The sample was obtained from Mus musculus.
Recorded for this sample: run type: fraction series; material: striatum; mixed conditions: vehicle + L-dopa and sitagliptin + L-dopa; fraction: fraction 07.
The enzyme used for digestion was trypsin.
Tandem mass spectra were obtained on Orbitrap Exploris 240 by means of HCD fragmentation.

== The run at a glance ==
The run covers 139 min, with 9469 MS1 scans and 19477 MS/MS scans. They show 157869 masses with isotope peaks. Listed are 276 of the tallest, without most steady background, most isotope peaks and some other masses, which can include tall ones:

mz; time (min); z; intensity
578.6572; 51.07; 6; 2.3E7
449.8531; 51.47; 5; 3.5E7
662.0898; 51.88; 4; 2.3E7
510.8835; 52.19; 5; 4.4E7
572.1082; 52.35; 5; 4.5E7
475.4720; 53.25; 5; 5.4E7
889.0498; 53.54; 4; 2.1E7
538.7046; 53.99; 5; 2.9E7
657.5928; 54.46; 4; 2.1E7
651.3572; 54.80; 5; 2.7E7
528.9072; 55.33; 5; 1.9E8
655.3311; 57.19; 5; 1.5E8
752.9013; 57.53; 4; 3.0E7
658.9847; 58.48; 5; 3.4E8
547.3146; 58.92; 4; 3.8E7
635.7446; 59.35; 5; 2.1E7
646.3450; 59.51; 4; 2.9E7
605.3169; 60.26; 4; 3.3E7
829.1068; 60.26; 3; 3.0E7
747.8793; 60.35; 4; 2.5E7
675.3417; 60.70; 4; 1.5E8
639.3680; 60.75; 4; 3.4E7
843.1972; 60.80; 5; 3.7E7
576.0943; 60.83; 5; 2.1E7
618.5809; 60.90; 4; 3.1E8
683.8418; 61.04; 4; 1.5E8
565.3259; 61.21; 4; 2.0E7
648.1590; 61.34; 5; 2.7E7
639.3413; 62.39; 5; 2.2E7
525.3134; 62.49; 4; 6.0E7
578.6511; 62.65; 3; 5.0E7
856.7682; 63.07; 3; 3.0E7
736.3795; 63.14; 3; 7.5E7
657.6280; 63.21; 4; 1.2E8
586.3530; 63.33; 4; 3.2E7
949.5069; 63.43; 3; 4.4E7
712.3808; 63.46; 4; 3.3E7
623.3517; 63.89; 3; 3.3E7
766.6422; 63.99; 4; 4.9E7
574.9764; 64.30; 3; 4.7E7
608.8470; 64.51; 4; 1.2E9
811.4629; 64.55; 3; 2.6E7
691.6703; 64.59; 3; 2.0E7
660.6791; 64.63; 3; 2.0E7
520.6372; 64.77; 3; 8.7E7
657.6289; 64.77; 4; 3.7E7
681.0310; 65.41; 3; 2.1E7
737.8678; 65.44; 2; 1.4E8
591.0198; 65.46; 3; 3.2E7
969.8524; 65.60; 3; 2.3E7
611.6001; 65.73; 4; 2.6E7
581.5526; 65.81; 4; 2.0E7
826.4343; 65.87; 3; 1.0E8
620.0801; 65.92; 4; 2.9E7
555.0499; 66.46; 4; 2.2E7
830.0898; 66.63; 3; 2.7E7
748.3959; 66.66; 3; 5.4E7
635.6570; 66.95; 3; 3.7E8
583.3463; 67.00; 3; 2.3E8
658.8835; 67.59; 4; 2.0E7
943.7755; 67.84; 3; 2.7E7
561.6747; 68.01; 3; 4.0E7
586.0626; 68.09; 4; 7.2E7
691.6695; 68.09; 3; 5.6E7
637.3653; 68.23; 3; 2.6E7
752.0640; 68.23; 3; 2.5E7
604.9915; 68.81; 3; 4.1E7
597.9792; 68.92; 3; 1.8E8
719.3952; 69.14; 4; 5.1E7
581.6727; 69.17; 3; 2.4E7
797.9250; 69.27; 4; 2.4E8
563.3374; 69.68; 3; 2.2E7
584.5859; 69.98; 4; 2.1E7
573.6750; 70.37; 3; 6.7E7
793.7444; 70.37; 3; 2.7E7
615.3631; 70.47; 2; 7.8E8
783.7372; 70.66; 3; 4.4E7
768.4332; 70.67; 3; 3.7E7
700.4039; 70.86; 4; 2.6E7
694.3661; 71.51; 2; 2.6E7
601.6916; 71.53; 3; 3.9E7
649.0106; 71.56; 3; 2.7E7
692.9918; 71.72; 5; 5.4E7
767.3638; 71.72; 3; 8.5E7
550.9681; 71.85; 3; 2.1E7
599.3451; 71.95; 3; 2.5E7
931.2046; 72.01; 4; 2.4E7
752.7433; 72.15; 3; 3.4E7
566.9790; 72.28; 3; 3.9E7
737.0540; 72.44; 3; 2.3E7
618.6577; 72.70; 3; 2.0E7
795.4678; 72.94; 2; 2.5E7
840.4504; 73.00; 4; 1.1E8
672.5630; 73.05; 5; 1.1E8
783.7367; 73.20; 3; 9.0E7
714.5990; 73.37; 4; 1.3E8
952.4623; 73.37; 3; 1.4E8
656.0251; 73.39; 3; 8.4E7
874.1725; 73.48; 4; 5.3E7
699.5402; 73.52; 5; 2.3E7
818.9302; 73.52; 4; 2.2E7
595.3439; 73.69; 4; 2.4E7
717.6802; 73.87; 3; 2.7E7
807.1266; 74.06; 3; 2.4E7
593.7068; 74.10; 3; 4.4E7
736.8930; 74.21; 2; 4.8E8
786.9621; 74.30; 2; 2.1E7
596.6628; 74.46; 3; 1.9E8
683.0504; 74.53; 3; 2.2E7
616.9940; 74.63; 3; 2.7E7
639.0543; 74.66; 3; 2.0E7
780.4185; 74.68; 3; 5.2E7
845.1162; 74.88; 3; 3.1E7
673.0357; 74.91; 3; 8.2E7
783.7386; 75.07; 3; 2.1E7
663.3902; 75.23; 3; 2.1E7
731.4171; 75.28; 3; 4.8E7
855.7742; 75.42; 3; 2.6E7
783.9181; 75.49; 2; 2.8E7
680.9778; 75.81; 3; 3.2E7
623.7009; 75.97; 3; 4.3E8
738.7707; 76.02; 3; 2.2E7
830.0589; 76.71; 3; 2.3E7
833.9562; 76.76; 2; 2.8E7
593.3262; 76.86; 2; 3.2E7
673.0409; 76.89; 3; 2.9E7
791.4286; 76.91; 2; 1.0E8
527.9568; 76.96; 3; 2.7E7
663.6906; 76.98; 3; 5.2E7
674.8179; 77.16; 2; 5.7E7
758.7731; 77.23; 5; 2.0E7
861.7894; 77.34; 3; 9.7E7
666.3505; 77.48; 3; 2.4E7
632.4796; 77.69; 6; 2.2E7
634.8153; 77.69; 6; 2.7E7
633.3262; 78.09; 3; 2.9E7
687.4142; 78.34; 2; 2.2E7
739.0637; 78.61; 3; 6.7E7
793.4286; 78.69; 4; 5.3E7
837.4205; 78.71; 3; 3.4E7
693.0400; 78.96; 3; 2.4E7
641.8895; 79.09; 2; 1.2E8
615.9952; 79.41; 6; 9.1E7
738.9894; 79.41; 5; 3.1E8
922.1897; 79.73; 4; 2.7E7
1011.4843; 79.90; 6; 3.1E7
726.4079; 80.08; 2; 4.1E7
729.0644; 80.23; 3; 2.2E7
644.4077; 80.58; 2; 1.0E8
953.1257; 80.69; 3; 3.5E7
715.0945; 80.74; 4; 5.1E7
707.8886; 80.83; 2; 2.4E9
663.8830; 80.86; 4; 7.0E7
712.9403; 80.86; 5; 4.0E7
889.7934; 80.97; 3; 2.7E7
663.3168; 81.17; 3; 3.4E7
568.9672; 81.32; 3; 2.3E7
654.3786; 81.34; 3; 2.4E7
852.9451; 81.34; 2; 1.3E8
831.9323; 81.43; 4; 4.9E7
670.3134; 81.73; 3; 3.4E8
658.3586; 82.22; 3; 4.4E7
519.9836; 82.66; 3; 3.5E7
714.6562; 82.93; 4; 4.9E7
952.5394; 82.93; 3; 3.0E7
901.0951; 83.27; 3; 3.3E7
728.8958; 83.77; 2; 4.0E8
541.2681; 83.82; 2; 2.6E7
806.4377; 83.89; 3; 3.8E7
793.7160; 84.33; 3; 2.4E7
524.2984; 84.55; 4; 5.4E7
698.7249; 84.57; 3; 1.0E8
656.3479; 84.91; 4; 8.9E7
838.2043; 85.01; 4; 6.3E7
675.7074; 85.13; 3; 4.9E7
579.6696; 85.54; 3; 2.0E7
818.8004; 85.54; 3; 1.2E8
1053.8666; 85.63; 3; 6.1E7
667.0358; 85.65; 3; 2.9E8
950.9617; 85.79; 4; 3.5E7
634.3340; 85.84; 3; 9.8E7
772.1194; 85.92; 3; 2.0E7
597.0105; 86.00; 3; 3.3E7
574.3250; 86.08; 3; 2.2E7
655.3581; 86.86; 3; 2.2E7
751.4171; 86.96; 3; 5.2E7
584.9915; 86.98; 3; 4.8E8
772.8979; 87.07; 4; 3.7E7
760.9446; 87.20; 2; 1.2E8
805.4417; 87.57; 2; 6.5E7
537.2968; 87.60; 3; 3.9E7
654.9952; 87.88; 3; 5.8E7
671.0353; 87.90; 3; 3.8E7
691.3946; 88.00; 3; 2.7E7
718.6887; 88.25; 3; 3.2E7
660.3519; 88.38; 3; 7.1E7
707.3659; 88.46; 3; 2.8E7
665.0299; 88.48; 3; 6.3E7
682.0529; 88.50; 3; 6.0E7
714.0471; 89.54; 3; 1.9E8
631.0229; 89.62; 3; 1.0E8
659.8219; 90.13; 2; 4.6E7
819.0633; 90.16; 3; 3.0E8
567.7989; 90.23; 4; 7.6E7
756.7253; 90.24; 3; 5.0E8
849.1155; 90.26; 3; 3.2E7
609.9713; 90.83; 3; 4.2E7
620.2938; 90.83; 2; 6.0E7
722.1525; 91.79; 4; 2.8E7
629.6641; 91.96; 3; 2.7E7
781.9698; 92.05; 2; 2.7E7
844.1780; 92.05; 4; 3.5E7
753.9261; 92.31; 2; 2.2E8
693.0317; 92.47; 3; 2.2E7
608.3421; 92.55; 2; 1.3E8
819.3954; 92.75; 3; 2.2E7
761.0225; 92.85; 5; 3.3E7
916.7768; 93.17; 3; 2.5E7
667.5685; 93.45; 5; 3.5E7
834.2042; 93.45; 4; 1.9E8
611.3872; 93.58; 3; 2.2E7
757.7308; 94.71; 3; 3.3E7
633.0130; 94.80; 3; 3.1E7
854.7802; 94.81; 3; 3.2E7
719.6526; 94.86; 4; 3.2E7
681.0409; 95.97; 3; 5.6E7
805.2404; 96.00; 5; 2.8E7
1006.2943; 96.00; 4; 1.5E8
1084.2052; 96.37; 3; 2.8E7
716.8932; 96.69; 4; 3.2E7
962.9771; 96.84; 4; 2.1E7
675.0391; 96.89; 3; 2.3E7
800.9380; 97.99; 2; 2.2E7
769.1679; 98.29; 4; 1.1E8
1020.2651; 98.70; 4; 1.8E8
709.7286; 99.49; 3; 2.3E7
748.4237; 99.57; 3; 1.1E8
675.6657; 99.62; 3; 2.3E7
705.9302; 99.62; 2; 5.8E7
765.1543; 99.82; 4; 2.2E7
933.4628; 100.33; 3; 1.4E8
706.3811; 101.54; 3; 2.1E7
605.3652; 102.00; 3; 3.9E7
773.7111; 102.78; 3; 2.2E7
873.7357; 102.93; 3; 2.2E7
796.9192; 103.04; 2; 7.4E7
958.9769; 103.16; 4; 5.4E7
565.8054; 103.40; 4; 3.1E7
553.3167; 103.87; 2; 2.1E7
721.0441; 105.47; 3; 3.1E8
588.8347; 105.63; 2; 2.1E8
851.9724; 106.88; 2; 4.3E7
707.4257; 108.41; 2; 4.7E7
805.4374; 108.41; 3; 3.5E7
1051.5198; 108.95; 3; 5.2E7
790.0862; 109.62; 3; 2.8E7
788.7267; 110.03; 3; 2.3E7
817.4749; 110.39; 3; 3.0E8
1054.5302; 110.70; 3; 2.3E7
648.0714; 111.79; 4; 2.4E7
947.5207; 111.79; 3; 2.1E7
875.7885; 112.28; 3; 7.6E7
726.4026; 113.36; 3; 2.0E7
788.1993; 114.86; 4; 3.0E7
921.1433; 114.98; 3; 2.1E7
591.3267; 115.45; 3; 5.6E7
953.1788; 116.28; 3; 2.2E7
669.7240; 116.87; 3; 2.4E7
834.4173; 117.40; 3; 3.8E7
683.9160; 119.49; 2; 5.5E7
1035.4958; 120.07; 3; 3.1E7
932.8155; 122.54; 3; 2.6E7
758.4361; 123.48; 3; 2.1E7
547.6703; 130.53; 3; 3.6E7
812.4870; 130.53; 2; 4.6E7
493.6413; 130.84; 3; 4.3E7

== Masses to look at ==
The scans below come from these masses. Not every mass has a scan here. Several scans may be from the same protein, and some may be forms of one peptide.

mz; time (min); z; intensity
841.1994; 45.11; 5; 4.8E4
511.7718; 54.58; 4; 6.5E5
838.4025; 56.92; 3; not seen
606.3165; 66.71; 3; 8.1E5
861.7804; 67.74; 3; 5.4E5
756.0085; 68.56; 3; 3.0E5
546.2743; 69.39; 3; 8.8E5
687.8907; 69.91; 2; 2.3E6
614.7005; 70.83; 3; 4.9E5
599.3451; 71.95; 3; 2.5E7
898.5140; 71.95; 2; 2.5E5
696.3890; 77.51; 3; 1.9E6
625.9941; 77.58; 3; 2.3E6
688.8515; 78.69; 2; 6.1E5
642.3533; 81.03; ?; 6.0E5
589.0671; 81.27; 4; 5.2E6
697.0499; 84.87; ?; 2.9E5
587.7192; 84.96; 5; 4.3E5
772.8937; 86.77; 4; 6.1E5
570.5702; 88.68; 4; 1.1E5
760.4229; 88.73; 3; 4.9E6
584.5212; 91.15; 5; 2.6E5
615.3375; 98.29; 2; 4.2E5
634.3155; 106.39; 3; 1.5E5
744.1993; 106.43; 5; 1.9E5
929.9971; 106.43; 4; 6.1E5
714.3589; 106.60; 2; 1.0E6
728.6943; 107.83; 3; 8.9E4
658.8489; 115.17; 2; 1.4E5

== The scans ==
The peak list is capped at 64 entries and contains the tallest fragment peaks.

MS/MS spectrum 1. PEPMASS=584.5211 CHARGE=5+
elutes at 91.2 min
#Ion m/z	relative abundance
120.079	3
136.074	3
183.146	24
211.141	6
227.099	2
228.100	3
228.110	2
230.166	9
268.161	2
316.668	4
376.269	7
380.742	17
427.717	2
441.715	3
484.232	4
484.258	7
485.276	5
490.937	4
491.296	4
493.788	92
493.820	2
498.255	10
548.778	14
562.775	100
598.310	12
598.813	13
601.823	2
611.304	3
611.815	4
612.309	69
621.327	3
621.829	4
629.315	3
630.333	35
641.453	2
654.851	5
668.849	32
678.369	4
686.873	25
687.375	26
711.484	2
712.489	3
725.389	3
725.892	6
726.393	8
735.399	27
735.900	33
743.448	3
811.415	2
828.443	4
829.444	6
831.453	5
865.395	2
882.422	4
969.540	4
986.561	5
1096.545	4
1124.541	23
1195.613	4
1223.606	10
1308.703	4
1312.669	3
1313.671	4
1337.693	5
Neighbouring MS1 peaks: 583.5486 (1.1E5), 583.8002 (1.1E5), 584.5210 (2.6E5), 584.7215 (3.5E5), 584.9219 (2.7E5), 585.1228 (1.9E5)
Candidate sequences:
1. [TMT6plex]-MRDSYIEVLLPLGTDPELRDK[TMT6plex] (0.99)
Protein: Acyl-coenzyme A thioesterase 9, mitochondrial (Acot9, Q9R0X4)
Annotation: {"136.07": "Imm-Y", "183.15": "int. LP-28", "211.14": "int. LP", "227.10": "int. PE", "230.17": "whole tag", "268.16": "int. PLG", "316.67": "b3^2", "376.27": "y1", "380.74": "y4^2", "441.72": "b5^2", "484.23": "int. PLGTD", "485.28": "y6-17^2", "491.30": "y2", "493.79": "y6^2", "498.26": "b6^2", "562.78": "b7^2", "601.82": "y8^2", "611.30": "int. PELRD", "612.31": "b8^2", "621.33": "y9-18^2", "621.83": "y9-18^2 isotope", "630.33": "y9^2", "668.85": "b9^2", "686.87": "y10^2", "687.38": "y10^2 isotope", "725.39": "b10^2", "726.39": "y11-18^2", "735.40": "y11^2", "735.90": "y11^2 isotope", "743.45": "y4-17", "865.40": "b5-17", "882.42": "b5", "969.54": "y6-17", "986.56": "y6", "1096.55": "a7", "1124.54": "b7", "1195.61": "a8", "1223.61": "b8"}

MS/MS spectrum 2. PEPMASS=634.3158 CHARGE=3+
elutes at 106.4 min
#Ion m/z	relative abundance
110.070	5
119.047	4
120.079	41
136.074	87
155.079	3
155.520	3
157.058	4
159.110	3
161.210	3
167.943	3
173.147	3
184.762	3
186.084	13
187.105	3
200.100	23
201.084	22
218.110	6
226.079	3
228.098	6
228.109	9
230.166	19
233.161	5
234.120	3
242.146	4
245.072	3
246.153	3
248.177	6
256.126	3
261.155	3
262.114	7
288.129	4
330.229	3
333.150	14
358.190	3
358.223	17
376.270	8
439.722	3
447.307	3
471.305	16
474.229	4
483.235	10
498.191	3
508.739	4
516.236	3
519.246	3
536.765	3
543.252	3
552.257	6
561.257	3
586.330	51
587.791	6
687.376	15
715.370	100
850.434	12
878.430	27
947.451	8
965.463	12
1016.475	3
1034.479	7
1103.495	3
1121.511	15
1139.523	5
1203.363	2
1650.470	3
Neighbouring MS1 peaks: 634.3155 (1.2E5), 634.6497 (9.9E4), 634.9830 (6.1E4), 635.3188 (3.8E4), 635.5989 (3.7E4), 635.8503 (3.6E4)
Candidate sequences:
1. [TMT6plex]-QLDEYSSSVANFLQA (0.99)
Protein: Long-chain fatty acid transport protein 4 (Slc27a4, Q91VE0)
Annotation: {"120.08": "Imm-F", "136.07": "Imm-Y", "159.11": "int. SV-28", "186.08": "int. AN", "187.11": "int. SV", "200.10": "y2-18", "201.08": "y2-17", "218.11": "y2", "230.17": "whole tag", "233.16": "int. FL-28", "234.12": "int. NF-28", "242.15": "int. LQ", "245.07": "int. DE", "261.16": "int. FL", "262.11": "int. NF", "330.23": "a1", "333.15": "int. ANF", "358.22": "b1", "471.31": "b2", "586.33": "b3", "687.38": "a4", "715.37": "b4", "850.43": "a5", "878.43": "b5", "947.45": "b6-18", "965.46": "b6", "1034.48": "b7-18", "1121.51": "b8-18", "1139.52": "b8"}

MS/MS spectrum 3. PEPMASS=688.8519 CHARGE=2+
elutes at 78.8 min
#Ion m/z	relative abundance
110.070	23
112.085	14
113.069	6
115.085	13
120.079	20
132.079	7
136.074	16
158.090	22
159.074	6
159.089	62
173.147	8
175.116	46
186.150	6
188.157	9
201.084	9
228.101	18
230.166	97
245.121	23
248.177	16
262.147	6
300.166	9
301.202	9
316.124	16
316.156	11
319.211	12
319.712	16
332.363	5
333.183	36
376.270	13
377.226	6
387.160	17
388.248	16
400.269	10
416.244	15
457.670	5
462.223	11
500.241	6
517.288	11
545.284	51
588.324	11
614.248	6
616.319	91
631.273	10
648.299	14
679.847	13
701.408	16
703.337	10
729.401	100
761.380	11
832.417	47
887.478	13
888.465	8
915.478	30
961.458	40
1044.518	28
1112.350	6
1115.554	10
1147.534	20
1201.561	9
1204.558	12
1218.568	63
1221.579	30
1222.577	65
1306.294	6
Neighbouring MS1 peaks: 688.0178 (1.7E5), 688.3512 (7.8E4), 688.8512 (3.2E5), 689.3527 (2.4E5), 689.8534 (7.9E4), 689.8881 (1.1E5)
Candidate sequences:
1. [TMT6plex]-WEAIWEASR (0.99)
Protein: MKIAA0858 protein (Lmo7, Q6ZQ32)
Annotation: {"112.09": "Imm-R-17", "158.09": "y1-17", "159.07": "int. AS", "159.09": "Imm-W", "175.12": "y1", "201.08": "int. EA", "230.17": "whole tag", "245.12": "y2-17", "262.15": "y2", "300.17": "int. IW", "316.12": "int. WE", "316.16": "y3-17", "333.18": "y3", "387.16": "int. WEA", "388.25": "a1", "416.24": "b1", "462.22": "y4", "500.24": "int. EAIW", "517.29": "a2", "545.28": "b2", "588.32": "a3", "616.32": "b3", "631.27": "y5-17", "648.30": "y5", "679.85": "precursor-18^2", "701.41": "a4", "729.40": "b4", "761.38": "y6", "832.42": "y7", "887.48": "a5", "915.48": "b5", "961.46": "y8", "1044.52": "b6", "1115.55": "b7"}

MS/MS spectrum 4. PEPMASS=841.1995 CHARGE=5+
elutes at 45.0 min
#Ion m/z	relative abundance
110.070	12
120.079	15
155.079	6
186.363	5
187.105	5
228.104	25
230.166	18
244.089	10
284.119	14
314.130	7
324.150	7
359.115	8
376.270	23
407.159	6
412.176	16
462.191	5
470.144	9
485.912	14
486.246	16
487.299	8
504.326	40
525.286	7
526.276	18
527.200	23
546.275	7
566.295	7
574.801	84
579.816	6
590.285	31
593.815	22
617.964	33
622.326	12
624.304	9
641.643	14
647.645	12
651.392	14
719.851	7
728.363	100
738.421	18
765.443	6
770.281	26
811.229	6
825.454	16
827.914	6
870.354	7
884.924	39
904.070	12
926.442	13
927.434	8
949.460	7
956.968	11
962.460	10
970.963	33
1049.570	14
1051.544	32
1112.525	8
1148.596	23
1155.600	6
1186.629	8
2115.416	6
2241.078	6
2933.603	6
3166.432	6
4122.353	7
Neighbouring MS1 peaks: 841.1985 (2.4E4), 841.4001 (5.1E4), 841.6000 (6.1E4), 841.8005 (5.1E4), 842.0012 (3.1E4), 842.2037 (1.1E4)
Candidate sequences:
1. [TMT6plex]-LHREFHHGPDPTDTAPGEQDQDVASSPPESSFQK[TMT6plex] (0.90)
Protein: Endoplasmic reticulum resident protein 44 (Erp44, Q9D1Q6)
Annotation: {"110.07": "Imm-H", "120.08": "Imm-F", "155.08": "int. GP", "230.17": "whole tag", "244.09": "int. QD", "284.12": "int. PGE", "314.13": "int. DPT", "324.15": "int. PPE", "359.12": "int. DQD", "376.27": "y1", "407.16": "int. HGPD", "412.18": "int. PGEQ", "485.91": "b10^3", "486.25": "b10^3 isotope", "487.30": "y2-17", "504.33": "y2", "525.29": "b6^2", "526.28": "y7^2", "527.20": "int. PGEQD", "574.80": "y8^2", "590.29": "b13^3", "593.82": "b7^2", "622.33": "b8^2", "647.65": "b15^3", "651.39": "y3", "719.85": "b10-17^2", "728.36": "b10^2", "738.42": "y4", "765.44": "b4", "825.45": "y5", "884.92": "b13^2", "904.07": "b22^3", "926.44": "b14-18^2", "962.46": "b15-17^2", "970.96": "b15^2", "1049.57": "b6", "1051.54": "y7", "1112.53": "b18^2", "1148.60": "y8", "1186.63": "b7"}

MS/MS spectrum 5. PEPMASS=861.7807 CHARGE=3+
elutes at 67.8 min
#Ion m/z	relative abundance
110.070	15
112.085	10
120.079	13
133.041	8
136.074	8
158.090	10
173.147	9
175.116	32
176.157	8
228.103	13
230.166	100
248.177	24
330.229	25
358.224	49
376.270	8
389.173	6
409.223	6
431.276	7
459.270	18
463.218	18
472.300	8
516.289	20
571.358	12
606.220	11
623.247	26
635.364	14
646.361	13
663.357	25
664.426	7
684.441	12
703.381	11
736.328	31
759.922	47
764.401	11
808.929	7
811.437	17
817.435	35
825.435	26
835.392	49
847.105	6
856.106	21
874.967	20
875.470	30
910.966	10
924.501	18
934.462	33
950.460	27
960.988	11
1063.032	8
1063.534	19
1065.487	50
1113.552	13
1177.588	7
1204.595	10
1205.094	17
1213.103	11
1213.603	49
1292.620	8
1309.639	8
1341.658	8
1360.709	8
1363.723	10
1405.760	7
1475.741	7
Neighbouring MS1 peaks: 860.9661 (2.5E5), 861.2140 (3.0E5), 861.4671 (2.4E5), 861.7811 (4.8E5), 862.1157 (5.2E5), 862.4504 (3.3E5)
Candidate sequences:
1. [TMT6plex]-QTGFTADDINK[TMT6plex]VVLC[Carbamidomethyl]GGSSR (0.99)
Protein: Heat shock 70 kDa protein 14 (Hspa14, Q99M31)
Annotation: {"112.09": "Imm-R-17", "120.08": "Imm-F", "133.04": "Imm-C(cam)", "158.09": "y1-17", "175.12": "y1", "230.17": "whole tag", "330.23": "a1", "358.22": "b1", "389.17": "y4-17", "431.28": "a2", "459.27": "b2", "463.22": "y5", "472.30": "int. NK[TMT6plex]", "516.29": "b3", "606.22": "y6-17", "623.25": "y6", "635.36": "a4", "646.36": "y10^2", "663.36": "b4", "703.38": "y11^2", "736.33": "y7", "759.92": "y12^2", "764.40": "b5", "808.93": "y13-17^2", "817.44": "y13^2", "825.44": "b11^2", "835.39": "y8", "856.11": "precursor-17^3", "874.97": "b12^2", "875.47": "b12^2 isotope", "924.50": "b13^2", "934.46": "y9", "950.46": "b7", "960.99": "y16^2", "1063.03": "y18^2", "1063.53": "y18^2 isotope", "1065.49": "b8", "1113.55": "y19^2", "1292.62": "b10", "1405.76": "y11"}

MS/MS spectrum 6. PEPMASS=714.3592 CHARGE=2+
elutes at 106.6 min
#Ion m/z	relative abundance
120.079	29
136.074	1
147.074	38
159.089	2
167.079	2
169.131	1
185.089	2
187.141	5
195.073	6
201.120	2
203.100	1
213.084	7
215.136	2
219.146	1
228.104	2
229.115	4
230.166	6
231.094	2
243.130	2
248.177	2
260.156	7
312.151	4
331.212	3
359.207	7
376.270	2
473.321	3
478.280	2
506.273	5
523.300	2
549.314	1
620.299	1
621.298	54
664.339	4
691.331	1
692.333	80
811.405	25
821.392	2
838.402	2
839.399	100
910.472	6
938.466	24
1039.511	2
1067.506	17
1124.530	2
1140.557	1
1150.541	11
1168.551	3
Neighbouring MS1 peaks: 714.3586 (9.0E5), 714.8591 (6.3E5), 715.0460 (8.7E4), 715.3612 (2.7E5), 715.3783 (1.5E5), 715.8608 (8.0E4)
Candidate sequences:
1. [TMT6plex]-EFDAFVETLQ (0.99)
Protein: Autophagy-related protein 13 (Atg13, Q91YI1)
Annotation: {"120.08": "Imm-F", "147.07": "y1", "187.14": "int. TL-28", "201.12": "int. VE-28", "203.10": "int. ET-28", "213.08": "int. ET-18", "215.14": "int. TL", "229.12": "int. VE", "230.17": "whole tag", "231.09": "int. ET", "243.13": "y2-17", "260.16": "y2", "331.21": "a1", "359.21": "b1", "478.28": "a2", "506.27": "b2", "621.30": "b3", "664.34": "a4", "692.33": "b4", "811.41": "a5", "821.39": "b5-18", "839.40": "b5", "910.47": "a6", "938.47": "b6", "1039.51": "a7", "1067.51": "b7", "1140.56": "a8", "1150.54": "b8-18", "1168.55": "b8"}

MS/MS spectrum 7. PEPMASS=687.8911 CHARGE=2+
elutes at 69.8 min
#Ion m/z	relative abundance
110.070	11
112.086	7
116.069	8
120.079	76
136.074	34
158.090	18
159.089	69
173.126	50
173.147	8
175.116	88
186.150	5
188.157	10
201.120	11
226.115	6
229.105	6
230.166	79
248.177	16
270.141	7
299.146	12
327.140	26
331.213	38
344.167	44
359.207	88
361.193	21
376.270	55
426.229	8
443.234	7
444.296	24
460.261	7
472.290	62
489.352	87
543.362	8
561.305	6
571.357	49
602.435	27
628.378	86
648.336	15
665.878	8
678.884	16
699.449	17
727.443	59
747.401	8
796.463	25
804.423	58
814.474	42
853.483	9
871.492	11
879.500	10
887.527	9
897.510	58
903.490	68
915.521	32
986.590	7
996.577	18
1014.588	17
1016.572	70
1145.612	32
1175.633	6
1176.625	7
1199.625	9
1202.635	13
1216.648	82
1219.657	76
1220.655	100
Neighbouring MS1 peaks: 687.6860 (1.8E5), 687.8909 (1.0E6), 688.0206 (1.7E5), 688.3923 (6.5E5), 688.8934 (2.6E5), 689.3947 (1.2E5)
Candidate sequences:
1. [TMT6plex]-EIVGVSTVWR (0.99)
Protein: Acyl-coenzyme A thioesterase 9, mitochondrial (Acot9, Q9R0X4)
Annotation: {"112.09": "Imm-R-17", "158.09": "y1-17", "159.09": "Imm-W", "173.13": "int. TV-28", "175.12": "y1", "201.12": "int. TV", "230.17": "whole tag", "331.21": "a1", "344.17": "y2-17", "359.21": "b1", "361.19": "y2", "443.23": "y3-17", "444.30": "a2", "460.26": "y3", "472.29": "b2", "543.36": "a3", "561.31": "y4", "571.36": "b3", "628.38": "b4", "648.34": "y5", "678.88": "precursor-18^2", "699.45": "a5", "727.44": "b5", "747.40": "y6", "796.46": "b6-18", "804.42": "y7", "814.47": "b6", "887.53": "a7", "897.51": "b7-18", "903.49": "y8", "915.52": "b7", "986.59": "a8", "996.58": "b8-18", "1014.59": "b8", "1016.57": "y9"}

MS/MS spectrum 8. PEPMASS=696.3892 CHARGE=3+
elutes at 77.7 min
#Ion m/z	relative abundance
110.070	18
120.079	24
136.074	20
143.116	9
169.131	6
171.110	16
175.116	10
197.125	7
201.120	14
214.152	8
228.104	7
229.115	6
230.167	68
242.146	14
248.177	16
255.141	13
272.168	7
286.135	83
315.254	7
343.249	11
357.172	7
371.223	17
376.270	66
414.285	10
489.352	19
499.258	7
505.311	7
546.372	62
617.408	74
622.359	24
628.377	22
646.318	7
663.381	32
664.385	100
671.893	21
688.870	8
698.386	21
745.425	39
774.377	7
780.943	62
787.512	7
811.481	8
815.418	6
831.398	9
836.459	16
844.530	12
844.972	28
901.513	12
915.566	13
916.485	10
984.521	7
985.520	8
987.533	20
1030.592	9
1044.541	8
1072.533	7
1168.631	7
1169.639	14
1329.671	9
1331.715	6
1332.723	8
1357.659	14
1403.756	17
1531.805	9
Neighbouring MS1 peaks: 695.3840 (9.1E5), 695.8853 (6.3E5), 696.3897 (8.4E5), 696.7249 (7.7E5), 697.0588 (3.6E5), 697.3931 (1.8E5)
Candidate sequences:
1. IGDLQAFVGRDAGGIAGLK[TMT6plex] (0.99)
Protein: Amino acid transporter heavy chain SLC3A2 (Slc3a2, P10852)
Annotation: {"120.08": "Imm-F", "143.12": "a2", "171.11": "b2", "201.12": "int. DL-28", "214.15": "int. LQ-28", "229.12": "int. DL", "230.17": "whole tag", "242.15": "int. LQ", "286.14": "b3", "357.17": "int. DLQ", "376.27": "y1", "489.35": "y2", "546.37": "y3", "617.41": "y4", "622.36": "y11^2", "663.38": "y12-17^2", "671.89": "y12^2", "745.43": "y13^2", "780.94": "y14^2", "787.51": "y6", "836.46": "y15-17^2", "844.53": "y7", "844.97": "y15^2", "901.51": "y16^2", "915.57": "y8", "987.53": "y18^2", "1030.59": "y9", "1329.67": "a14", "1357.66": "b14"}

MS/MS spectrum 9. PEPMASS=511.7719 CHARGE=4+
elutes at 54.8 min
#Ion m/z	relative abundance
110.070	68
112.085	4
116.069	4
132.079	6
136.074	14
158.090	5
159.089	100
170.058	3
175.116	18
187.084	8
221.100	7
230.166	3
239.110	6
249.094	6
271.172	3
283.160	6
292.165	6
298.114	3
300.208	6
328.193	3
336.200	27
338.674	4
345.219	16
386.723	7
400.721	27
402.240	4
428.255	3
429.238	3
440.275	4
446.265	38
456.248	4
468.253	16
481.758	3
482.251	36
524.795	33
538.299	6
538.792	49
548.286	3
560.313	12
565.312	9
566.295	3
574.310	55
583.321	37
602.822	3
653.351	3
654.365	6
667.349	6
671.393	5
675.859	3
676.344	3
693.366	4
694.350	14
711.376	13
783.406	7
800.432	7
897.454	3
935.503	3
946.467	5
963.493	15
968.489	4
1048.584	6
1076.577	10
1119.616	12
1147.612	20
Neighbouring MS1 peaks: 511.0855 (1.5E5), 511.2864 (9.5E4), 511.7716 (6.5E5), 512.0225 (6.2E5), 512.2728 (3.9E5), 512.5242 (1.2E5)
Candidate sequences:
1. [TMT6plex]-ARVDEYLAWQHTGLR (0.99)
Protein: Glutathione S-transferase theta-1 (Gstt1, Q64471)
Annotation: {"110.07": "Imm-H", "112.09": "Imm-R-17", "136.07": "Imm-Y", "158.09": "y1-17", "159.09": "Imm-W", "175.12": "y1", "221.10": "int. HT-18", "230.17": "whole tag", "239.11": "int. HT", "271.17": "y2-17", "283.16": "y5-18^2", "292.17": "y5^2", "328.19": "y3-17", "336.20": "b4^2", "345.22": "y3", "400.72": "b5^2", "428.26": "y4-18", "429.24": "y4-17", "440.28": "b2-17", "446.27": "y4", "482.25": "b6^2", "538.79": "b7^2", "565.31": "y5-18", "566.30": "y5-17", "574.31": "b8^2", "583.32": "y5", "654.37": "b4-17", "667.35": "b9^2", "671.39": "b4", "693.37": "y6-18", "694.35": "y6-17", "711.38": "y6", "783.41": "b5-17", "800.43": "b5", "897.45": "y7", "935.50": "a6", "946.47": "b6-17", "963.49": "b6", "968.49": "y8", "1048.58": "a7", "1076.58": "b7", "1119.62": "a8", "1147.61": "b8"}

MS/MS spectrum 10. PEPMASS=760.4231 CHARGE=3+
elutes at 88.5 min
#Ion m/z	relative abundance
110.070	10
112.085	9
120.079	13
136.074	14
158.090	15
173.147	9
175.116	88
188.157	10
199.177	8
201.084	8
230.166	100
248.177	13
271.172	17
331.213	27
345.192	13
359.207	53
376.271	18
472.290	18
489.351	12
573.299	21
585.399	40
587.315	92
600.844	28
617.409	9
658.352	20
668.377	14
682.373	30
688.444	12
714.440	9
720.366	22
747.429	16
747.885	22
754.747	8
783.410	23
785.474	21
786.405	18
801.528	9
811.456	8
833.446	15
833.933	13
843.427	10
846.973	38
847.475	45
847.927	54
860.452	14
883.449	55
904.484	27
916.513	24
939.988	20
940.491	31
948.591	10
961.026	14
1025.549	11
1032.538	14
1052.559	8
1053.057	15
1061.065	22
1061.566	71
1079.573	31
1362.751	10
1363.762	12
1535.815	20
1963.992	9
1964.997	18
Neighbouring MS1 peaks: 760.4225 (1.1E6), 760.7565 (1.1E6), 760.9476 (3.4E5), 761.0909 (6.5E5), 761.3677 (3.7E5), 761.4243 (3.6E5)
Candidate sequences:
1. [TMT6plex]-EIDAQGK[TMT6plex]YMAEALLLR (0.99)
Protein: Mitochondrial import receptor subunit TOM70 (Tomm70, Q9CZW5)
Annotation: {"112.09": "Imm-R-17", "136.07": "Imm-Y", "158.09": "y1-17", "175.12": "y1", "201.08": "int. AE", "230.17": "whole tag", "271.17": "y2-17", "331.21": "a1", "359.21": "b1", "472.29": "b2", "585.40": "y5", "587.32": "b3", "600.84": "b7^2", "658.35": "b4", "682.37": "b8^2", "714.44": "y6", "747.43": "y11^2", "754.75": "precursor-17^3", "783.41": "b10^2", "785.47": "y7", "786.41": "b5", "811.46": "y12^2", "843.43": "b6", "846.97": "y13^2", "847.48": "y13^2 isotope", "847.93": "b11^2", "883.45": "b12^2", "904.48": "y14^2", "916.51": "y8", "939.99": "b13^2", "940.49": "b13^2 isotope", "961.03": "y15^2", "1061.57": "y9-18", "1079.57": "y9"}
Likely also present: [TMT6plex]-DVEFLAQLK[TMT6plex] [z=2] - y1 376.27, y2 489.35, b3 573.30, y3 617.41, y4 688.44, b4 720.37, y5 801.53, b5 833.45, y6 948.59, b7 1032.54

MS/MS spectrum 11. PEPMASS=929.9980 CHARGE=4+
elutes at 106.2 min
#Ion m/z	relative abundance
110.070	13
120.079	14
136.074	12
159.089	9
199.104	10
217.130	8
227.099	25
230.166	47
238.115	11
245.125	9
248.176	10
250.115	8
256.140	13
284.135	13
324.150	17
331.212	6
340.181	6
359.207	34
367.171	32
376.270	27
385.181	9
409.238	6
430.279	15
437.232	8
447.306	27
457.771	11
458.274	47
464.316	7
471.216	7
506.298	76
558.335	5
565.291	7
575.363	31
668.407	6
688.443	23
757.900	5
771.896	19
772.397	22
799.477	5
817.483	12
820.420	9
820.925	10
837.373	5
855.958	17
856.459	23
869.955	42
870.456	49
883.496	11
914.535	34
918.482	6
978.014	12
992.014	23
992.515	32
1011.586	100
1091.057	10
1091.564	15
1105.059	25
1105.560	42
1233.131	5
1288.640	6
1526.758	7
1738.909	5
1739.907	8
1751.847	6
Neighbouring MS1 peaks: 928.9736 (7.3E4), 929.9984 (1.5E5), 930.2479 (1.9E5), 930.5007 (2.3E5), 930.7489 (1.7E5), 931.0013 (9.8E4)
Candidate sequences:
1. [TMT6plex]-EVPLSGAPDRYQPVPFPEPWTLPPEIQAK[TMT6plex] (0.99)
Protein: MKIAA0858 protein (Lmo7, Q6ZQ32)
Annotation: {"120.08": "Imm-F", "136.07": "Imm-Y", "159.09": "Imm-W", "199.10": "int. PE-28", "217.13": "int. PF-28", "227.10": "int. PE", "230.17": "whole tag", "245.13": "int. PF", "256.14": "int. PW-28", "284.14": "int. PW", "324.15": "int. PEP", "331.21": "a1", "340.18": "int. PEI", "359.21": "b1", "367.17": "int. PWT-18", "376.27": "y1", "385.18": "int. PWT", "409.24": "int. TLPP", "430.28": "a2", "437.23": "int. LPPE", "447.31": "y2", "457.77": "y6^2", "458.27": "b2", "471.22": "int. PFPE", "506.30": "y7^2", "558.34": "y3-17", "565.29": "int. PPEIQ", "575.36": "y3", "668.41": "b4", "688.44": "y4", "771.90": "b12^2", "772.40": "b12^2 isotope", "799.48": "y5-18", "817.48": "y5", "820.42": "b13^2", "820.93": "b13^2 isotope", "869.96": "b14^2", "870.46": "b14^2 isotope", "883.50": "b7", "914.54": "y6", "918.48": "b15^2", "992.01": "b16^2", "992.52": "b16^2 isotope", "1011.59": "y7", "1105.06": "b18^2", "1105.56": "b18^2 isotope", "1288.64": "b21-17^2", "1738.91": "b14", "1739.91": "b14 isotope"}

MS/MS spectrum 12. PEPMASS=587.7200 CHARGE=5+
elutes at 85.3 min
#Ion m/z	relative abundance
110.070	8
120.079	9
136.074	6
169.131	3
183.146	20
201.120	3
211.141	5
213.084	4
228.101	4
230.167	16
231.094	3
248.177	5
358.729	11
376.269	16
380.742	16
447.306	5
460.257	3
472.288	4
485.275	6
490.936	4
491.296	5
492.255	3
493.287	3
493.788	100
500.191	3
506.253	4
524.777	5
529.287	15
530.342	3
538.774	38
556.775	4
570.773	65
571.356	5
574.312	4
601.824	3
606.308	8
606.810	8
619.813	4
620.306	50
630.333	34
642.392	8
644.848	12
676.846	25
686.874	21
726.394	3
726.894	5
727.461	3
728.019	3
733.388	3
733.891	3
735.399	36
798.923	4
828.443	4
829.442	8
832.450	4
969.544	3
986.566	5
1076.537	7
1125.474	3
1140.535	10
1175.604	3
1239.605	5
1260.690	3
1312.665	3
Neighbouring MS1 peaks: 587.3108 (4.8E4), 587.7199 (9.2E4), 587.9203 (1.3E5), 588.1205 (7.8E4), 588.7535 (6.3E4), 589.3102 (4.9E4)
Against scan 1, the neutral mass is about 15.99 Da heavier. The peaks in common include that scan's y2, y4^2, y6, y6^2, y8^2, y9^2, y10^2 and y11^2. Shifted by that mass, divided by the ion's charge: that scan's b6^2 to 506.25, b7 to 1140.54, b7^2 to 570.77, b8 to 1239.61, b8^2 to 620.31.
Candidate sequences:
1. [TMT6plex]-M[Oxidation]RDSYIEVLLPLGTDPELRDK[TMT6plex] (0.99)
Protein: Acyl-coenzyme A thioesterase 9, mitochondrial (Acot9, Q9R0X4)
Annotation: {"136.07": "Imm-Y", "183.15": "int. LP-28", "211.14": "int. LP", "213.08": "int. DP", "230.17": "whole tag", "376.27": "y1", "380.74": "y4^2", "485.28": "y6-17^2", "491.30": "y2", "493.79": "y6^2", "506.25": "b6^2", "570.77": "b7^2", "601.82": "y8^2", "620.31": "b8^2", "630.33": "y9^2", "676.85": "b9^2", "686.87": "y10^2", "726.39": "y11-18^2", "726.89": "y11-17^2", "733.39": "b10^2", "733.89": "b10^2 isotope", "735.40": "y11^2", "829.44": "b12-18^2", "969.54": "y6-17", "986.57": "y6", "1076.54": "b7-64", "1140.54": "b7", "1175.60": "b8-64", "1239.61": "b8"}

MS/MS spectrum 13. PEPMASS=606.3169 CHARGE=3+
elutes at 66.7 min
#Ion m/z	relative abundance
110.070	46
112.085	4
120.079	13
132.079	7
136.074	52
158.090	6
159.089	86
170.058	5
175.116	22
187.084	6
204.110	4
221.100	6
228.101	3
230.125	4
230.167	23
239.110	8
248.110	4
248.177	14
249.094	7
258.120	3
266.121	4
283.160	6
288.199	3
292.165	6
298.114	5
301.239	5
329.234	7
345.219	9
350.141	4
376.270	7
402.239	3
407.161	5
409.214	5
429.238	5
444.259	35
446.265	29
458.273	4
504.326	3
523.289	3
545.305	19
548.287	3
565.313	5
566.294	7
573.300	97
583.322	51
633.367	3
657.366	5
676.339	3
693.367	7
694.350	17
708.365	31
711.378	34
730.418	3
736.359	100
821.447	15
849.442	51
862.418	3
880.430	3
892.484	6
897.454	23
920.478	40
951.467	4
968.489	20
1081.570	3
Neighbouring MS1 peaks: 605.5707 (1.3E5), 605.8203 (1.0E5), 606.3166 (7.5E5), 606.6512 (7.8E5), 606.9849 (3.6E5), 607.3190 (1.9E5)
Relative to scan 9, the neutral mass is about 227.13 Da lighter. Recurring here: that scan's y1, y3, y4, y5, y5^2, y6, y7 and y8. Shifted by that mass: that scan's b4 to 444.26 (b2 here), b5 to 573.30 (b3 here), b6 to 736.36 (b4 here), b7 to 849.44 (b5 here), b8 to 920.48 (b6 here).
Candidate sequences:
1. [TMT6plex]-VDEYLAWQHTGLR (0.99)
Protein: Glutathione S-transferase theta-1 (Gstt1, Q64471)
Annotation: {"110.07": "Imm-H", "112.09": "Imm-R-17", "136.07": "Imm-Y", "158.09": "y1-17", "159.09": "Imm-W", "175.12": "y1", "221.10": "int. HT-18", "230.13": "int. AW-28", "230.17": "whole tag", "239.11": "int. HT", "258.12": "int. AW", "266.12": "int. QH", "283.16": "y5-18^2", "288.20": "y2", "292.17": "y5^2", "301.24": "a1", "329.23": "b1", "345.22": "y3", "409.21": "int. HTGL", "429.24": "y4-17", "444.26": "b2", "446.27": "y4", "545.31": "a3", "565.31": "y5-18", "566.29": "y5-17", "573.30": "b3", "583.32": "y5", "693.37": "y6-18", "694.35": "y6-17", "708.37": "a4", "711.38": "y6", "736.36": "b4", "821.45": "a5", "849.44": "b5", "880.43": "y7-17", "892.48": "a6", "897.45": "y7", "920.48": "b6", "951.47": "y8-17", "968.49": "y8", "1081.57": "y9"}

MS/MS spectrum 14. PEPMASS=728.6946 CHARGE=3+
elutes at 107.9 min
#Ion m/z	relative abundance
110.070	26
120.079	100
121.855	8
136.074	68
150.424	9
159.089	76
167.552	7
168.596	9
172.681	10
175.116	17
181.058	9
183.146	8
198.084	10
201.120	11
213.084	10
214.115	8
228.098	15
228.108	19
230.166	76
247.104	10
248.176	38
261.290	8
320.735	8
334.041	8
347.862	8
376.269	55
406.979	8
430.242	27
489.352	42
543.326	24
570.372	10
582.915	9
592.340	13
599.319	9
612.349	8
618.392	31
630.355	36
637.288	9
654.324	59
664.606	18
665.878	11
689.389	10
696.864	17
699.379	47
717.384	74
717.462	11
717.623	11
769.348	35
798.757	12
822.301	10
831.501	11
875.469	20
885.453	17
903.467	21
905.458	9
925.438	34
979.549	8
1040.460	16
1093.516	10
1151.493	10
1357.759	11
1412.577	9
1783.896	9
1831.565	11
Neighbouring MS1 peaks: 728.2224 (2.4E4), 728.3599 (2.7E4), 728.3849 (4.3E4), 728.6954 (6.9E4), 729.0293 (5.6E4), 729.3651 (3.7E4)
Candidate sequences:
1. [TMT6plex]-EALSSWLQDGVDGFQFR (0.99)
Protein: Amino acid transporter heavy chain SLC3A2 (Slc3a2, P10852)
Annotation: {"120.08": "Imm-F", "159.09": "Imm-W", "175.12": "y1", "201.12": "int. LS", "230.17": "whole tag", "430.24": "b2", "543.33": "b3", "612.35": "b4-18", "630.36": "b4", "654.32": "y5", "689.39": "a5", "699.38": "b5-18", "717.38": "b5", "769.35": "y6", "875.47": "a6", "885.45": "b6-18", "903.47": "b6", "925.44": "y8", "1040.46": "y9", "1151.49": "y10-17"}

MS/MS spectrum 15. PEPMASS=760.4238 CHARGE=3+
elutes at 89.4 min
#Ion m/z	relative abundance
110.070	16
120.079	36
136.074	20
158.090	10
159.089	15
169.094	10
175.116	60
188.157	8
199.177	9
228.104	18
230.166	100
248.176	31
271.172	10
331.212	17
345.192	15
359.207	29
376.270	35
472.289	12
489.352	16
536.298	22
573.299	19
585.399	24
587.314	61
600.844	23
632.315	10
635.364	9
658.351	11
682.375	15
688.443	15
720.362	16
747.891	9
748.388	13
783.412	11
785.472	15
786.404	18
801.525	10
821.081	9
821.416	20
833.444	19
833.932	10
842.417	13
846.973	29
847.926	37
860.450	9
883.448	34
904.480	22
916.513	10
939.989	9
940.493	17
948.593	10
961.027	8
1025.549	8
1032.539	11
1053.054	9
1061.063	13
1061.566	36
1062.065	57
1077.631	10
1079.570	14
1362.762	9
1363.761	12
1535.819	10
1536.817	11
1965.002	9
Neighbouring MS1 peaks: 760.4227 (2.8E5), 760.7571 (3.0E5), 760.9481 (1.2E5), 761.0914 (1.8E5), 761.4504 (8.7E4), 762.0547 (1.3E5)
Same precursor as scan 10. The peaks in common include scan 10's y1, y5, y7, y8, y9, y13^2, y14^2 and y15^2.
Candidate sequences:
1. [TMT6plex]-EIDAQGK[TMT6plex]YMAEALLLR (0.99)
Protein: Mitochondrial import receptor subunit TOM70 (Tomm70, Q9CZW5)
Annotation: {"136.07": "Imm-Y", "158.09": "y1-17", "175.12": "y1", "230.17": "whole tag", "271.17": "y2-17", "331.21": "a1", "359.21": "b1", "472.29": "b2", "585.40": "y5", "587.31": "b3", "600.84": "b7^2", "658.35": "b4", "682.38": "b8^2", "747.89": "b9^2", "748.39": "b9^2 isotope", "783.41": "b10^2", "785.47": "y7", "786.40": "b5", "846.97": "y13^2", "847.93": "b11^2", "883.45": "b12^2", "904.48": "y14^2", "916.51": "y8", "939.99": "b13^2", "940.49": "b13^2 isotope", "961.03": "y15^2", "1061.57": "y9-18", "1079.57": "y9"}

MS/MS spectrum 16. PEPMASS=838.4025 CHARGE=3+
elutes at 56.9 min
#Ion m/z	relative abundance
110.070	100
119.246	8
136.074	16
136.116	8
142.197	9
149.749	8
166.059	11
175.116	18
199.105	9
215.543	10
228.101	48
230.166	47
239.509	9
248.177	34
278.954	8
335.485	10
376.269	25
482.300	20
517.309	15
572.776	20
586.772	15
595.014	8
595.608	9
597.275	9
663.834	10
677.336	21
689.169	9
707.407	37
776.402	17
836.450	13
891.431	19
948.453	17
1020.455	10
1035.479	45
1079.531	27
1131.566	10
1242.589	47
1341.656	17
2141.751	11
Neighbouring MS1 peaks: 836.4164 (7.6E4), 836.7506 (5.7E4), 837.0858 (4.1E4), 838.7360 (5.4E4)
Candidate sequences:
1. [TMT6plex]-SSLC[Carbamidomethyl]VN[Deamidated]GSHVYNEEPQPPLR (0.99)
Protein: Rab11 family-interacting protein 5 (Rab11fip5, Q8R361)
Annotation: {"110.07": "Imm-H", "136.07": "Imm-Y", "175.12": "y1", "230.17": "whole tag", "482.30": "y4", "517.31": "b3", "586.77": "b9^2", "677.34": "b4", "707.41": "y6", "776.40": "b5", "836.45": "y7", "891.43": "b6", "948.45": "b7", "1035.48": "b8", "1079.53": "y9", "1242.59": "y10", "1341.66": "y11"}

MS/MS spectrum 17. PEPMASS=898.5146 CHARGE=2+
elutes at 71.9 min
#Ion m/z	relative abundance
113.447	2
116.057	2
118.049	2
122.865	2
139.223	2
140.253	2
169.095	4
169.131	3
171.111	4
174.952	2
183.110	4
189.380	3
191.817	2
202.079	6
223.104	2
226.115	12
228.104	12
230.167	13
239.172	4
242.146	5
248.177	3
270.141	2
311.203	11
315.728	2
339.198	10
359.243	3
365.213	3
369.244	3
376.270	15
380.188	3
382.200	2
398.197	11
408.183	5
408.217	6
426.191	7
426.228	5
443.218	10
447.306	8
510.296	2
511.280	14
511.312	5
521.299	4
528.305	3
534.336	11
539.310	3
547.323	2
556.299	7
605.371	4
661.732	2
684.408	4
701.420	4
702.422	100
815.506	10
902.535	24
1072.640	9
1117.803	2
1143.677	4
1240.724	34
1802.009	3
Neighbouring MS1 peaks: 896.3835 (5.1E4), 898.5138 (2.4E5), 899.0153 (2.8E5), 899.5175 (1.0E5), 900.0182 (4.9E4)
Candidate sequences:
1. LGASNLPAGISLPASAK[TMT6plex] (0.99)
Protein: Amino acid transporter heavy chain SLC3A2 (Slc3a2, P10852)
Annotation: {"169.10": "int. PA", "171.11": "b2", "202.08": "int. SN", "226.12": "int. PAG", "230.17": "whole tag", "242.15": "b3", "339.20": "int. LPAG", "359.24": "y1-17", "376.27": "y1", "426.19": "b5-17", "426.23": "int. PAGIS", "443.22": "b5", "447.31": "y2", "528.31": "y9-17^2", "534.34": "y3", "539.31": "int. PAGISL", "556.30": "b6", "605.37": "y4", "684.41": "y5-18", "702.42": "y5", "815.51": "y6", "902.54": "y7", "1072.64": "y9", "1143.68": "y10", "1240.72": "y11"}

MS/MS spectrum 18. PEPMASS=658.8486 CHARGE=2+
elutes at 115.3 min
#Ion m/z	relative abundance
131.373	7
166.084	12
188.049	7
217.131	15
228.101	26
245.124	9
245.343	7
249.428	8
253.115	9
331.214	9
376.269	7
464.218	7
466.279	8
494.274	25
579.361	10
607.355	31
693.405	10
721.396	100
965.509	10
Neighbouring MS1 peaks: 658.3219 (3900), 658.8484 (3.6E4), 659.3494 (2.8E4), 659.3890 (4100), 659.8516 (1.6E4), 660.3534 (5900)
Candidate sequences:
1. [TMT6plex]-TYINPFVSF (0.99)
Protein: SEC24 homolog B, COPII coat complex component (Sec24b, Q80ZX0)
Annotation: {"166.08": "y1", "217.13": "int. PF-28", "245.12": "int. PF", "253.12": "y2", "331.21": "b1", "466.28": "a2", "494.27": "b2", "579.36": "a3", "607.36": "b3", "693.41": "a4", "721.40": "b4", "965.51": "b6"}

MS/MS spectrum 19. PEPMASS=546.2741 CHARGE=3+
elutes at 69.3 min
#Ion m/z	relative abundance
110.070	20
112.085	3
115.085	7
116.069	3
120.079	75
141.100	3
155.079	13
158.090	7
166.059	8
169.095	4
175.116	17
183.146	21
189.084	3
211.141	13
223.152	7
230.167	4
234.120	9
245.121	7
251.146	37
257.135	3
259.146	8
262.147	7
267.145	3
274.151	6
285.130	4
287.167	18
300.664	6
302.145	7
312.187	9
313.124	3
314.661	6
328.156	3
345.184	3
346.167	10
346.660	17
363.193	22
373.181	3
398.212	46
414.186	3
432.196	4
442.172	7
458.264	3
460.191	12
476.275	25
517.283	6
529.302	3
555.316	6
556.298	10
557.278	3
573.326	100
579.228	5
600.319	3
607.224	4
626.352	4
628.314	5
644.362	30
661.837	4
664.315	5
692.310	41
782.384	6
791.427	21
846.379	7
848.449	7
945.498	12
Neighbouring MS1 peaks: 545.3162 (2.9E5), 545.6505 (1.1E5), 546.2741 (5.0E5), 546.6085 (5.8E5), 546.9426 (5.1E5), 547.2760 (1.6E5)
Candidate sequences: none found

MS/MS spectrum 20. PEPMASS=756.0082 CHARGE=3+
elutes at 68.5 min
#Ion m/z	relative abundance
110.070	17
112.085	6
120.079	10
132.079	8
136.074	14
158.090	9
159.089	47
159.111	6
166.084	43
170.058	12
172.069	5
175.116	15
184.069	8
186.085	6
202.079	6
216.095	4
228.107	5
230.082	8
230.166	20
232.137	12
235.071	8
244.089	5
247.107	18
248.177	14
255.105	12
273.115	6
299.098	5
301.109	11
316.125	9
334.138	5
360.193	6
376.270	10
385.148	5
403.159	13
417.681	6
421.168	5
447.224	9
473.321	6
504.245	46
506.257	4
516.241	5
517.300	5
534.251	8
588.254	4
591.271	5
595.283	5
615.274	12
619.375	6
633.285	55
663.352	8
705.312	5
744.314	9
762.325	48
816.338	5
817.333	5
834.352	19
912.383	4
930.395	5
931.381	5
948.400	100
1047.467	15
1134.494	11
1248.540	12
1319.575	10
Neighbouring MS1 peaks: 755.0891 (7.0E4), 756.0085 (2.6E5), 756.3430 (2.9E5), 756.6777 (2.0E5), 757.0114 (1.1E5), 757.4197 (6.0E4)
Candidate sequences:
1. VM[Oxidation]SSIGNELANSVWEEGSQGR (0.99)
Protein: Arf-GAP with GTPase, ANK repeat and PH domain-containing protein 1 (Agap1, Q8BXK8)
Annotation: {"112.09": "Imm-R-17", "158.09": "y1-17", "159.09": "Imm-W", "172.07": "int. GN", "175.12": "y1", "184.07": "int. NS-18", "186.09": "int. AN", "202.08": "int. NS", "216.10": "int. SQ", "232.14": "y2", "235.07": "int. M[Oxidation]S", "244.09": "int. NE", "247.11": "b2", "255.11": "int. ANS-18", "273.12": "int. ANS", "301.11": "int. GNE", "316.13": "b3-18", "334.14": "b3", "360.19": "y3", "403.16": "b4-18", "421.17": "b4", "447.22": "y4", "504.25": "y5", "506.26": "a5", "516.24": "b5-18", "534.25": "b5", "591.27": "b6", "615.27": "y6-18", "633.29": "y6", "705.31": "b7", "744.31": "y7-18", "762.33": "y7", "816.34": "b8-18", "817.33": "b8-17", "834.35": "b8", "930.40": "y8-18", "931.38": "y8-17", "948.40": "y8", "1047.47": "y9", "1134.49": "y10", "1248.54": "y11", "1319.58": "y12"}

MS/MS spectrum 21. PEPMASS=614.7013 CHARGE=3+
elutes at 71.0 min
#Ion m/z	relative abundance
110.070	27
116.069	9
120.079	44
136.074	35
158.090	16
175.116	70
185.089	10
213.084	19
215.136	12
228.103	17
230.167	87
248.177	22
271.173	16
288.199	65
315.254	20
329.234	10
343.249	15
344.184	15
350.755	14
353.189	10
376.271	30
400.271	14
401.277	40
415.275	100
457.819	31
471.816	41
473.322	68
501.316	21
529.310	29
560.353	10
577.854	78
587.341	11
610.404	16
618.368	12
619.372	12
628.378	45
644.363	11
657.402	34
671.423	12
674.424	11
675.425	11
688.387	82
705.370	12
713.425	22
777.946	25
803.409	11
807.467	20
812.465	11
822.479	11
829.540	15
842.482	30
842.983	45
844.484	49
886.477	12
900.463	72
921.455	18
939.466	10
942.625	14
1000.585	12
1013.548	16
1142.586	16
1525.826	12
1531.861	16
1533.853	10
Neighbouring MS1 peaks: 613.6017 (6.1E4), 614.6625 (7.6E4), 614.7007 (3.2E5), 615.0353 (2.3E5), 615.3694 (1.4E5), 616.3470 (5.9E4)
Candidate sequences:
1. [TMT6plex]-LK[TMT6plex]ELPDTLGELR (0.99)
Protein: E3 ubiquitin-protein ligase LRSAM1 (Lrsam1, Q80ZI6)
Annotation: {"158.09": "y1-17", "175.12": "y1", "185.09": "int. PD-28", "213.08": "int. PD", "215.14": "int. TL", "230.17": "whole tag", "271.17": "y2-17", "288.20": "y2", "315.25": "a1", "343.25": "b1", "350.76": "b2^2", "415.28": "b3^2", "471.82": "b4^2", "577.85": "b6^2", "587.34": "y5", "619.37": "b7-18^2", "628.38": "b7^2", "688.39": "y6", "713.43": "b9^2", "777.95": "b10^2", "803.41": "y7", "829.54": "b3", "900.46": "y8", "942.63": "b4", "1013.55": "y9", "1142.59": "y10"}

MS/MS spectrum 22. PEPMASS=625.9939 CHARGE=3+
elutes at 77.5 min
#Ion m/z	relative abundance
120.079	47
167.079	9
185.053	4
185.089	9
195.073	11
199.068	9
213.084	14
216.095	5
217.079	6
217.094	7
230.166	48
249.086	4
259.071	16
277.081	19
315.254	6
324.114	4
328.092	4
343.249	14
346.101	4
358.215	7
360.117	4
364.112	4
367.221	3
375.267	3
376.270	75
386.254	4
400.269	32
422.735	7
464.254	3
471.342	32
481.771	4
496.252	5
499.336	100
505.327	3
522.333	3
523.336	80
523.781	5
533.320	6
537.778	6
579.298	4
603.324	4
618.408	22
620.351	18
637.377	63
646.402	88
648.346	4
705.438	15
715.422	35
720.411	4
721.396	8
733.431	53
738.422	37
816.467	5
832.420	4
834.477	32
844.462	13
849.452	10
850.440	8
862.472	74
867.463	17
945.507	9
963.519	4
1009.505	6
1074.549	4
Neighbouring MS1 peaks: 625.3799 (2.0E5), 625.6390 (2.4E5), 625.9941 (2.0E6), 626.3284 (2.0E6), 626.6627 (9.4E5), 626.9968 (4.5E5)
Candidate sequences:
1. [TMT6plex]-LGVFSEM[Oxidation]ETNFK[TMT6plex] (0.99)
Protein: Acidic fibroblast growth factor intracellular-binding protein (Fibp, Q9JI19)
Annotation: {"120.08": "Imm-F", "199.07": "int. SE-18", "216.10": "int. TN", "217.08": "int. SE", "230.17": "whole tag", "249.09": "int. EM[Oxidation]-28", "259.07": "int. EM[Oxidation]-18", "277.08": "int. EM[Oxidation]", "315.25": "a1", "343.25": "b1", "346.10": "int. SEM[Oxidation]-18", "364.11": "int. SEM[Oxidation]", "376.27": "y1", "400.27": "b2", "471.34": "a3", "499.34": "b3", "505.33": "y2-18", "523.34": "y2", "618.41": "a4", "620.35": "y3-17", "637.38": "y3", "646.40": "b4", "705.44": "a5", "715.42": "b5-18", "720.41": "y4-18", "721.40": "y4-17", "733.43": "b5", "738.42": "y4", "834.48": "a6", "844.46": "b6-18", "849.45": "y5-18", "850.44": "y5-17", "862.47": "b6", "867.46": "y5", "945.51": "b7-64", "1009.51": "b7", "1074.55": "b8-64"}

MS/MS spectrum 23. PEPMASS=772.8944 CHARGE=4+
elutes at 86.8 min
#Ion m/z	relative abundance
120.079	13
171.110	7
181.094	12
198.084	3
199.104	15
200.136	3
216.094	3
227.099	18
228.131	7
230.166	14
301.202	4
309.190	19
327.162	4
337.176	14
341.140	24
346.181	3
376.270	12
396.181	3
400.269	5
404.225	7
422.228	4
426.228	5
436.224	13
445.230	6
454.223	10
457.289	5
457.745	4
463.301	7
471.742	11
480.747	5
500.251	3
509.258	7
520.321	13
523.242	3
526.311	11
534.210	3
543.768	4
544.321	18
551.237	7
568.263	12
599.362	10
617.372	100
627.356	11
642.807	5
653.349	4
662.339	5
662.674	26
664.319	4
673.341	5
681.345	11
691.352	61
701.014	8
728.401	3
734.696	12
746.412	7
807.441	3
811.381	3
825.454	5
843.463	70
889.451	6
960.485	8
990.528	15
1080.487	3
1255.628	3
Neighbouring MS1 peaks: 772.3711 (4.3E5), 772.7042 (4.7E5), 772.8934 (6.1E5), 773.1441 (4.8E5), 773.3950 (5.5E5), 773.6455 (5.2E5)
Candidate sequences:
1. [TMT6plex]-AVGSM[Oxidation]PTAGSAGSVPENLNLFPEPGSK[TMT6plex] (0.99)
Protein: Stromal membrane-associated protein 2 (Smap2, Q7TN29)
Annotation: {"120.08": "Imm-F", "171.11": "int. PT-28", "181.09": "int. PT-18", "198.08": "int. AGS-18", "199.10": "int. PT", "200.14": "int. NL-28", "216.09": "int. AGS", "227.10": "int. PE", "228.13": "int. NL", "230.17": "whole tag", "301.20": "b1", "309.19": "y4^2", "327.16": "int. PTAG", "341.14": "int. PEN", "376.27": "y1", "400.27": "b2", "454.22": "int. PENL", "457.29": "b3", "463.30": "y2", "520.32": "y3", "526.31": "b4-18", "544.32": "b4", "568.26": "int. PENLN", "599.36": "y4-18", "617.37": "y4", "627.36": "b5-64", "673.34": "b5-18", "681.35": "int. PENLNL", "691.35": "b5", "728.40": "y5-18", "746.41": "y5", "825.45": "y6-18", "843.46": "y6", "889.45": "b7", "960.49": "b8", "990.53": "y7", "1255.63": "b13-64"}

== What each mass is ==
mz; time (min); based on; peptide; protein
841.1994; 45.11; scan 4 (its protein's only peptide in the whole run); [TMT6plex]-LHREFHHGPDPTDTAPGEQDQDVASSPPESSFQK[TMT6plex]; Erp44 (rests on one peptide)
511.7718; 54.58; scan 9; [TMT6plex]-ARVDEYLAWQHTGLR; Gstt1
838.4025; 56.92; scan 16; [TMT6plex]-SSLC[Carbamidomethyl]VN[Deamidated]GSHVYNEEPQPPLR; Rab11fip5
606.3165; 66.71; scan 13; [TMT6plex]-VDEYLAWQHTGLR; Gstt1
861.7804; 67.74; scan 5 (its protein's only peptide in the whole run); [TMT6plex]-QTGFTADDINK[TMT6plex]VVLC[Carbamidomethyl]GGSSR; Hspa14 (rests on one peptide)
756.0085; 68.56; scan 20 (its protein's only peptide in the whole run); VM[Oxidation]SSIGNELANSVWEEGSQGR; Agap1 (rests on one peptide)
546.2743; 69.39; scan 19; unknown; -
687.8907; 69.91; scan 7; [TMT6plex]-EIVGVSTVWR; Acot9
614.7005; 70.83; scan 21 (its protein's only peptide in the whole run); [TMT6plex]-LK[TMT6plex]ELPDTLGELR; Lrsam1 (rests on one peptide)
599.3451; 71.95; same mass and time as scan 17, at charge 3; LGASNLPAGISLPASAK[TMT6plex]; Slc3a2
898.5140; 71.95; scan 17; LGASNLPAGISLPASAK[TMT6plex]; Slc3a2
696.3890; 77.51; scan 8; IGDLQAFVGRDAGGIAGLK[TMT6plex]; Slc3a2
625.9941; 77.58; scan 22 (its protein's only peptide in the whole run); [TMT6plex]-LGVFSEM[Oxidation]ETNFK[TMT6plex]; Fibp (rests on one peptide)
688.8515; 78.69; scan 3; [TMT6plex]-WEAIWEASR; Lmo7
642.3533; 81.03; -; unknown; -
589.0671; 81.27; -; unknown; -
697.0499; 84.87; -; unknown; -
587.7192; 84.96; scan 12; [TMT6plex]-M[Oxidation]RDSYIEVLLPLGTDPELRDK[TMT6plex]; Acot9
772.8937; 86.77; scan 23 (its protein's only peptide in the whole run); [TMT6plex]-AVGSM[Oxidation]PTAGSAGSVPENLNLFPEPGSK[TMT6plex]; Smap2 (rests on one peptide)
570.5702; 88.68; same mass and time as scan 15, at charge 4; [TMT6plex]-EIDAQGK[TMT6plex]YMAEALLLR; Tomm70
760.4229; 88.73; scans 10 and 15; [TMT6plex]-EIDAQGK[TMT6plex]YMAEALLLR; Tomm70
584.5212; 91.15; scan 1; [TMT6plex]-MRDSYIEVLLPLGTDPELRDK[TMT6plex]; Acot9
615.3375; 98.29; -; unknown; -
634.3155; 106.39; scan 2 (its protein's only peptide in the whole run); [TMT6plex]-QLDEYSSSVANFLQA; Slc27a4 (rests on one peptide)
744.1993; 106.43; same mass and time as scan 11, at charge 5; [TMT6plex]-EVPLSGAPDRYQPVPFPEPWTLPPEIQAK[TMT6plex]; Lmo7
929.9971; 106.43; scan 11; [TMT6plex]-EVPLSGAPDRYQPVPFPEPWTLPPEIQAK[TMT6plex]; Lmo7
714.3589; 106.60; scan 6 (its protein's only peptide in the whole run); [TMT6plex]-EFDAFVETLQ; Atg13 (rests on one peptide)
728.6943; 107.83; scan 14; [TMT6plex]-EALSSWLQDGVDGFQFR; Slc3a2
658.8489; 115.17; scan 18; [TMT6plex]-TYINPFVSF; Sec24b

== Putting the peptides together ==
- Scans 1, 7 and 12: 2 peptides of Acyl-coenzyme A thioesterase 9, mitochondrial (Acot9, Q9R0X4). These scans cover residues 45-54 and 82-102 of its 439 residues.
- Scans 3 and 11: 2 peptides of MKIAA0858 protein (Lmo7, Q6ZQ32). These scans cover residues 467-495 and 559-567 of its 1625 residues.
- Scans 8, 14 and 17: 3 peptides of Amino acid transporter heavy chain SLC3A2 (Slc3a2, P10852). These scans cover residues 120-138, 226-242 and 471-487 of its 526 residues.
- Scans 9 and 13: 2 peptides of Glutathione S-transferase theta-1 (Gstt1, Q64471). These scans cover residues 93-107 of its 240 residues.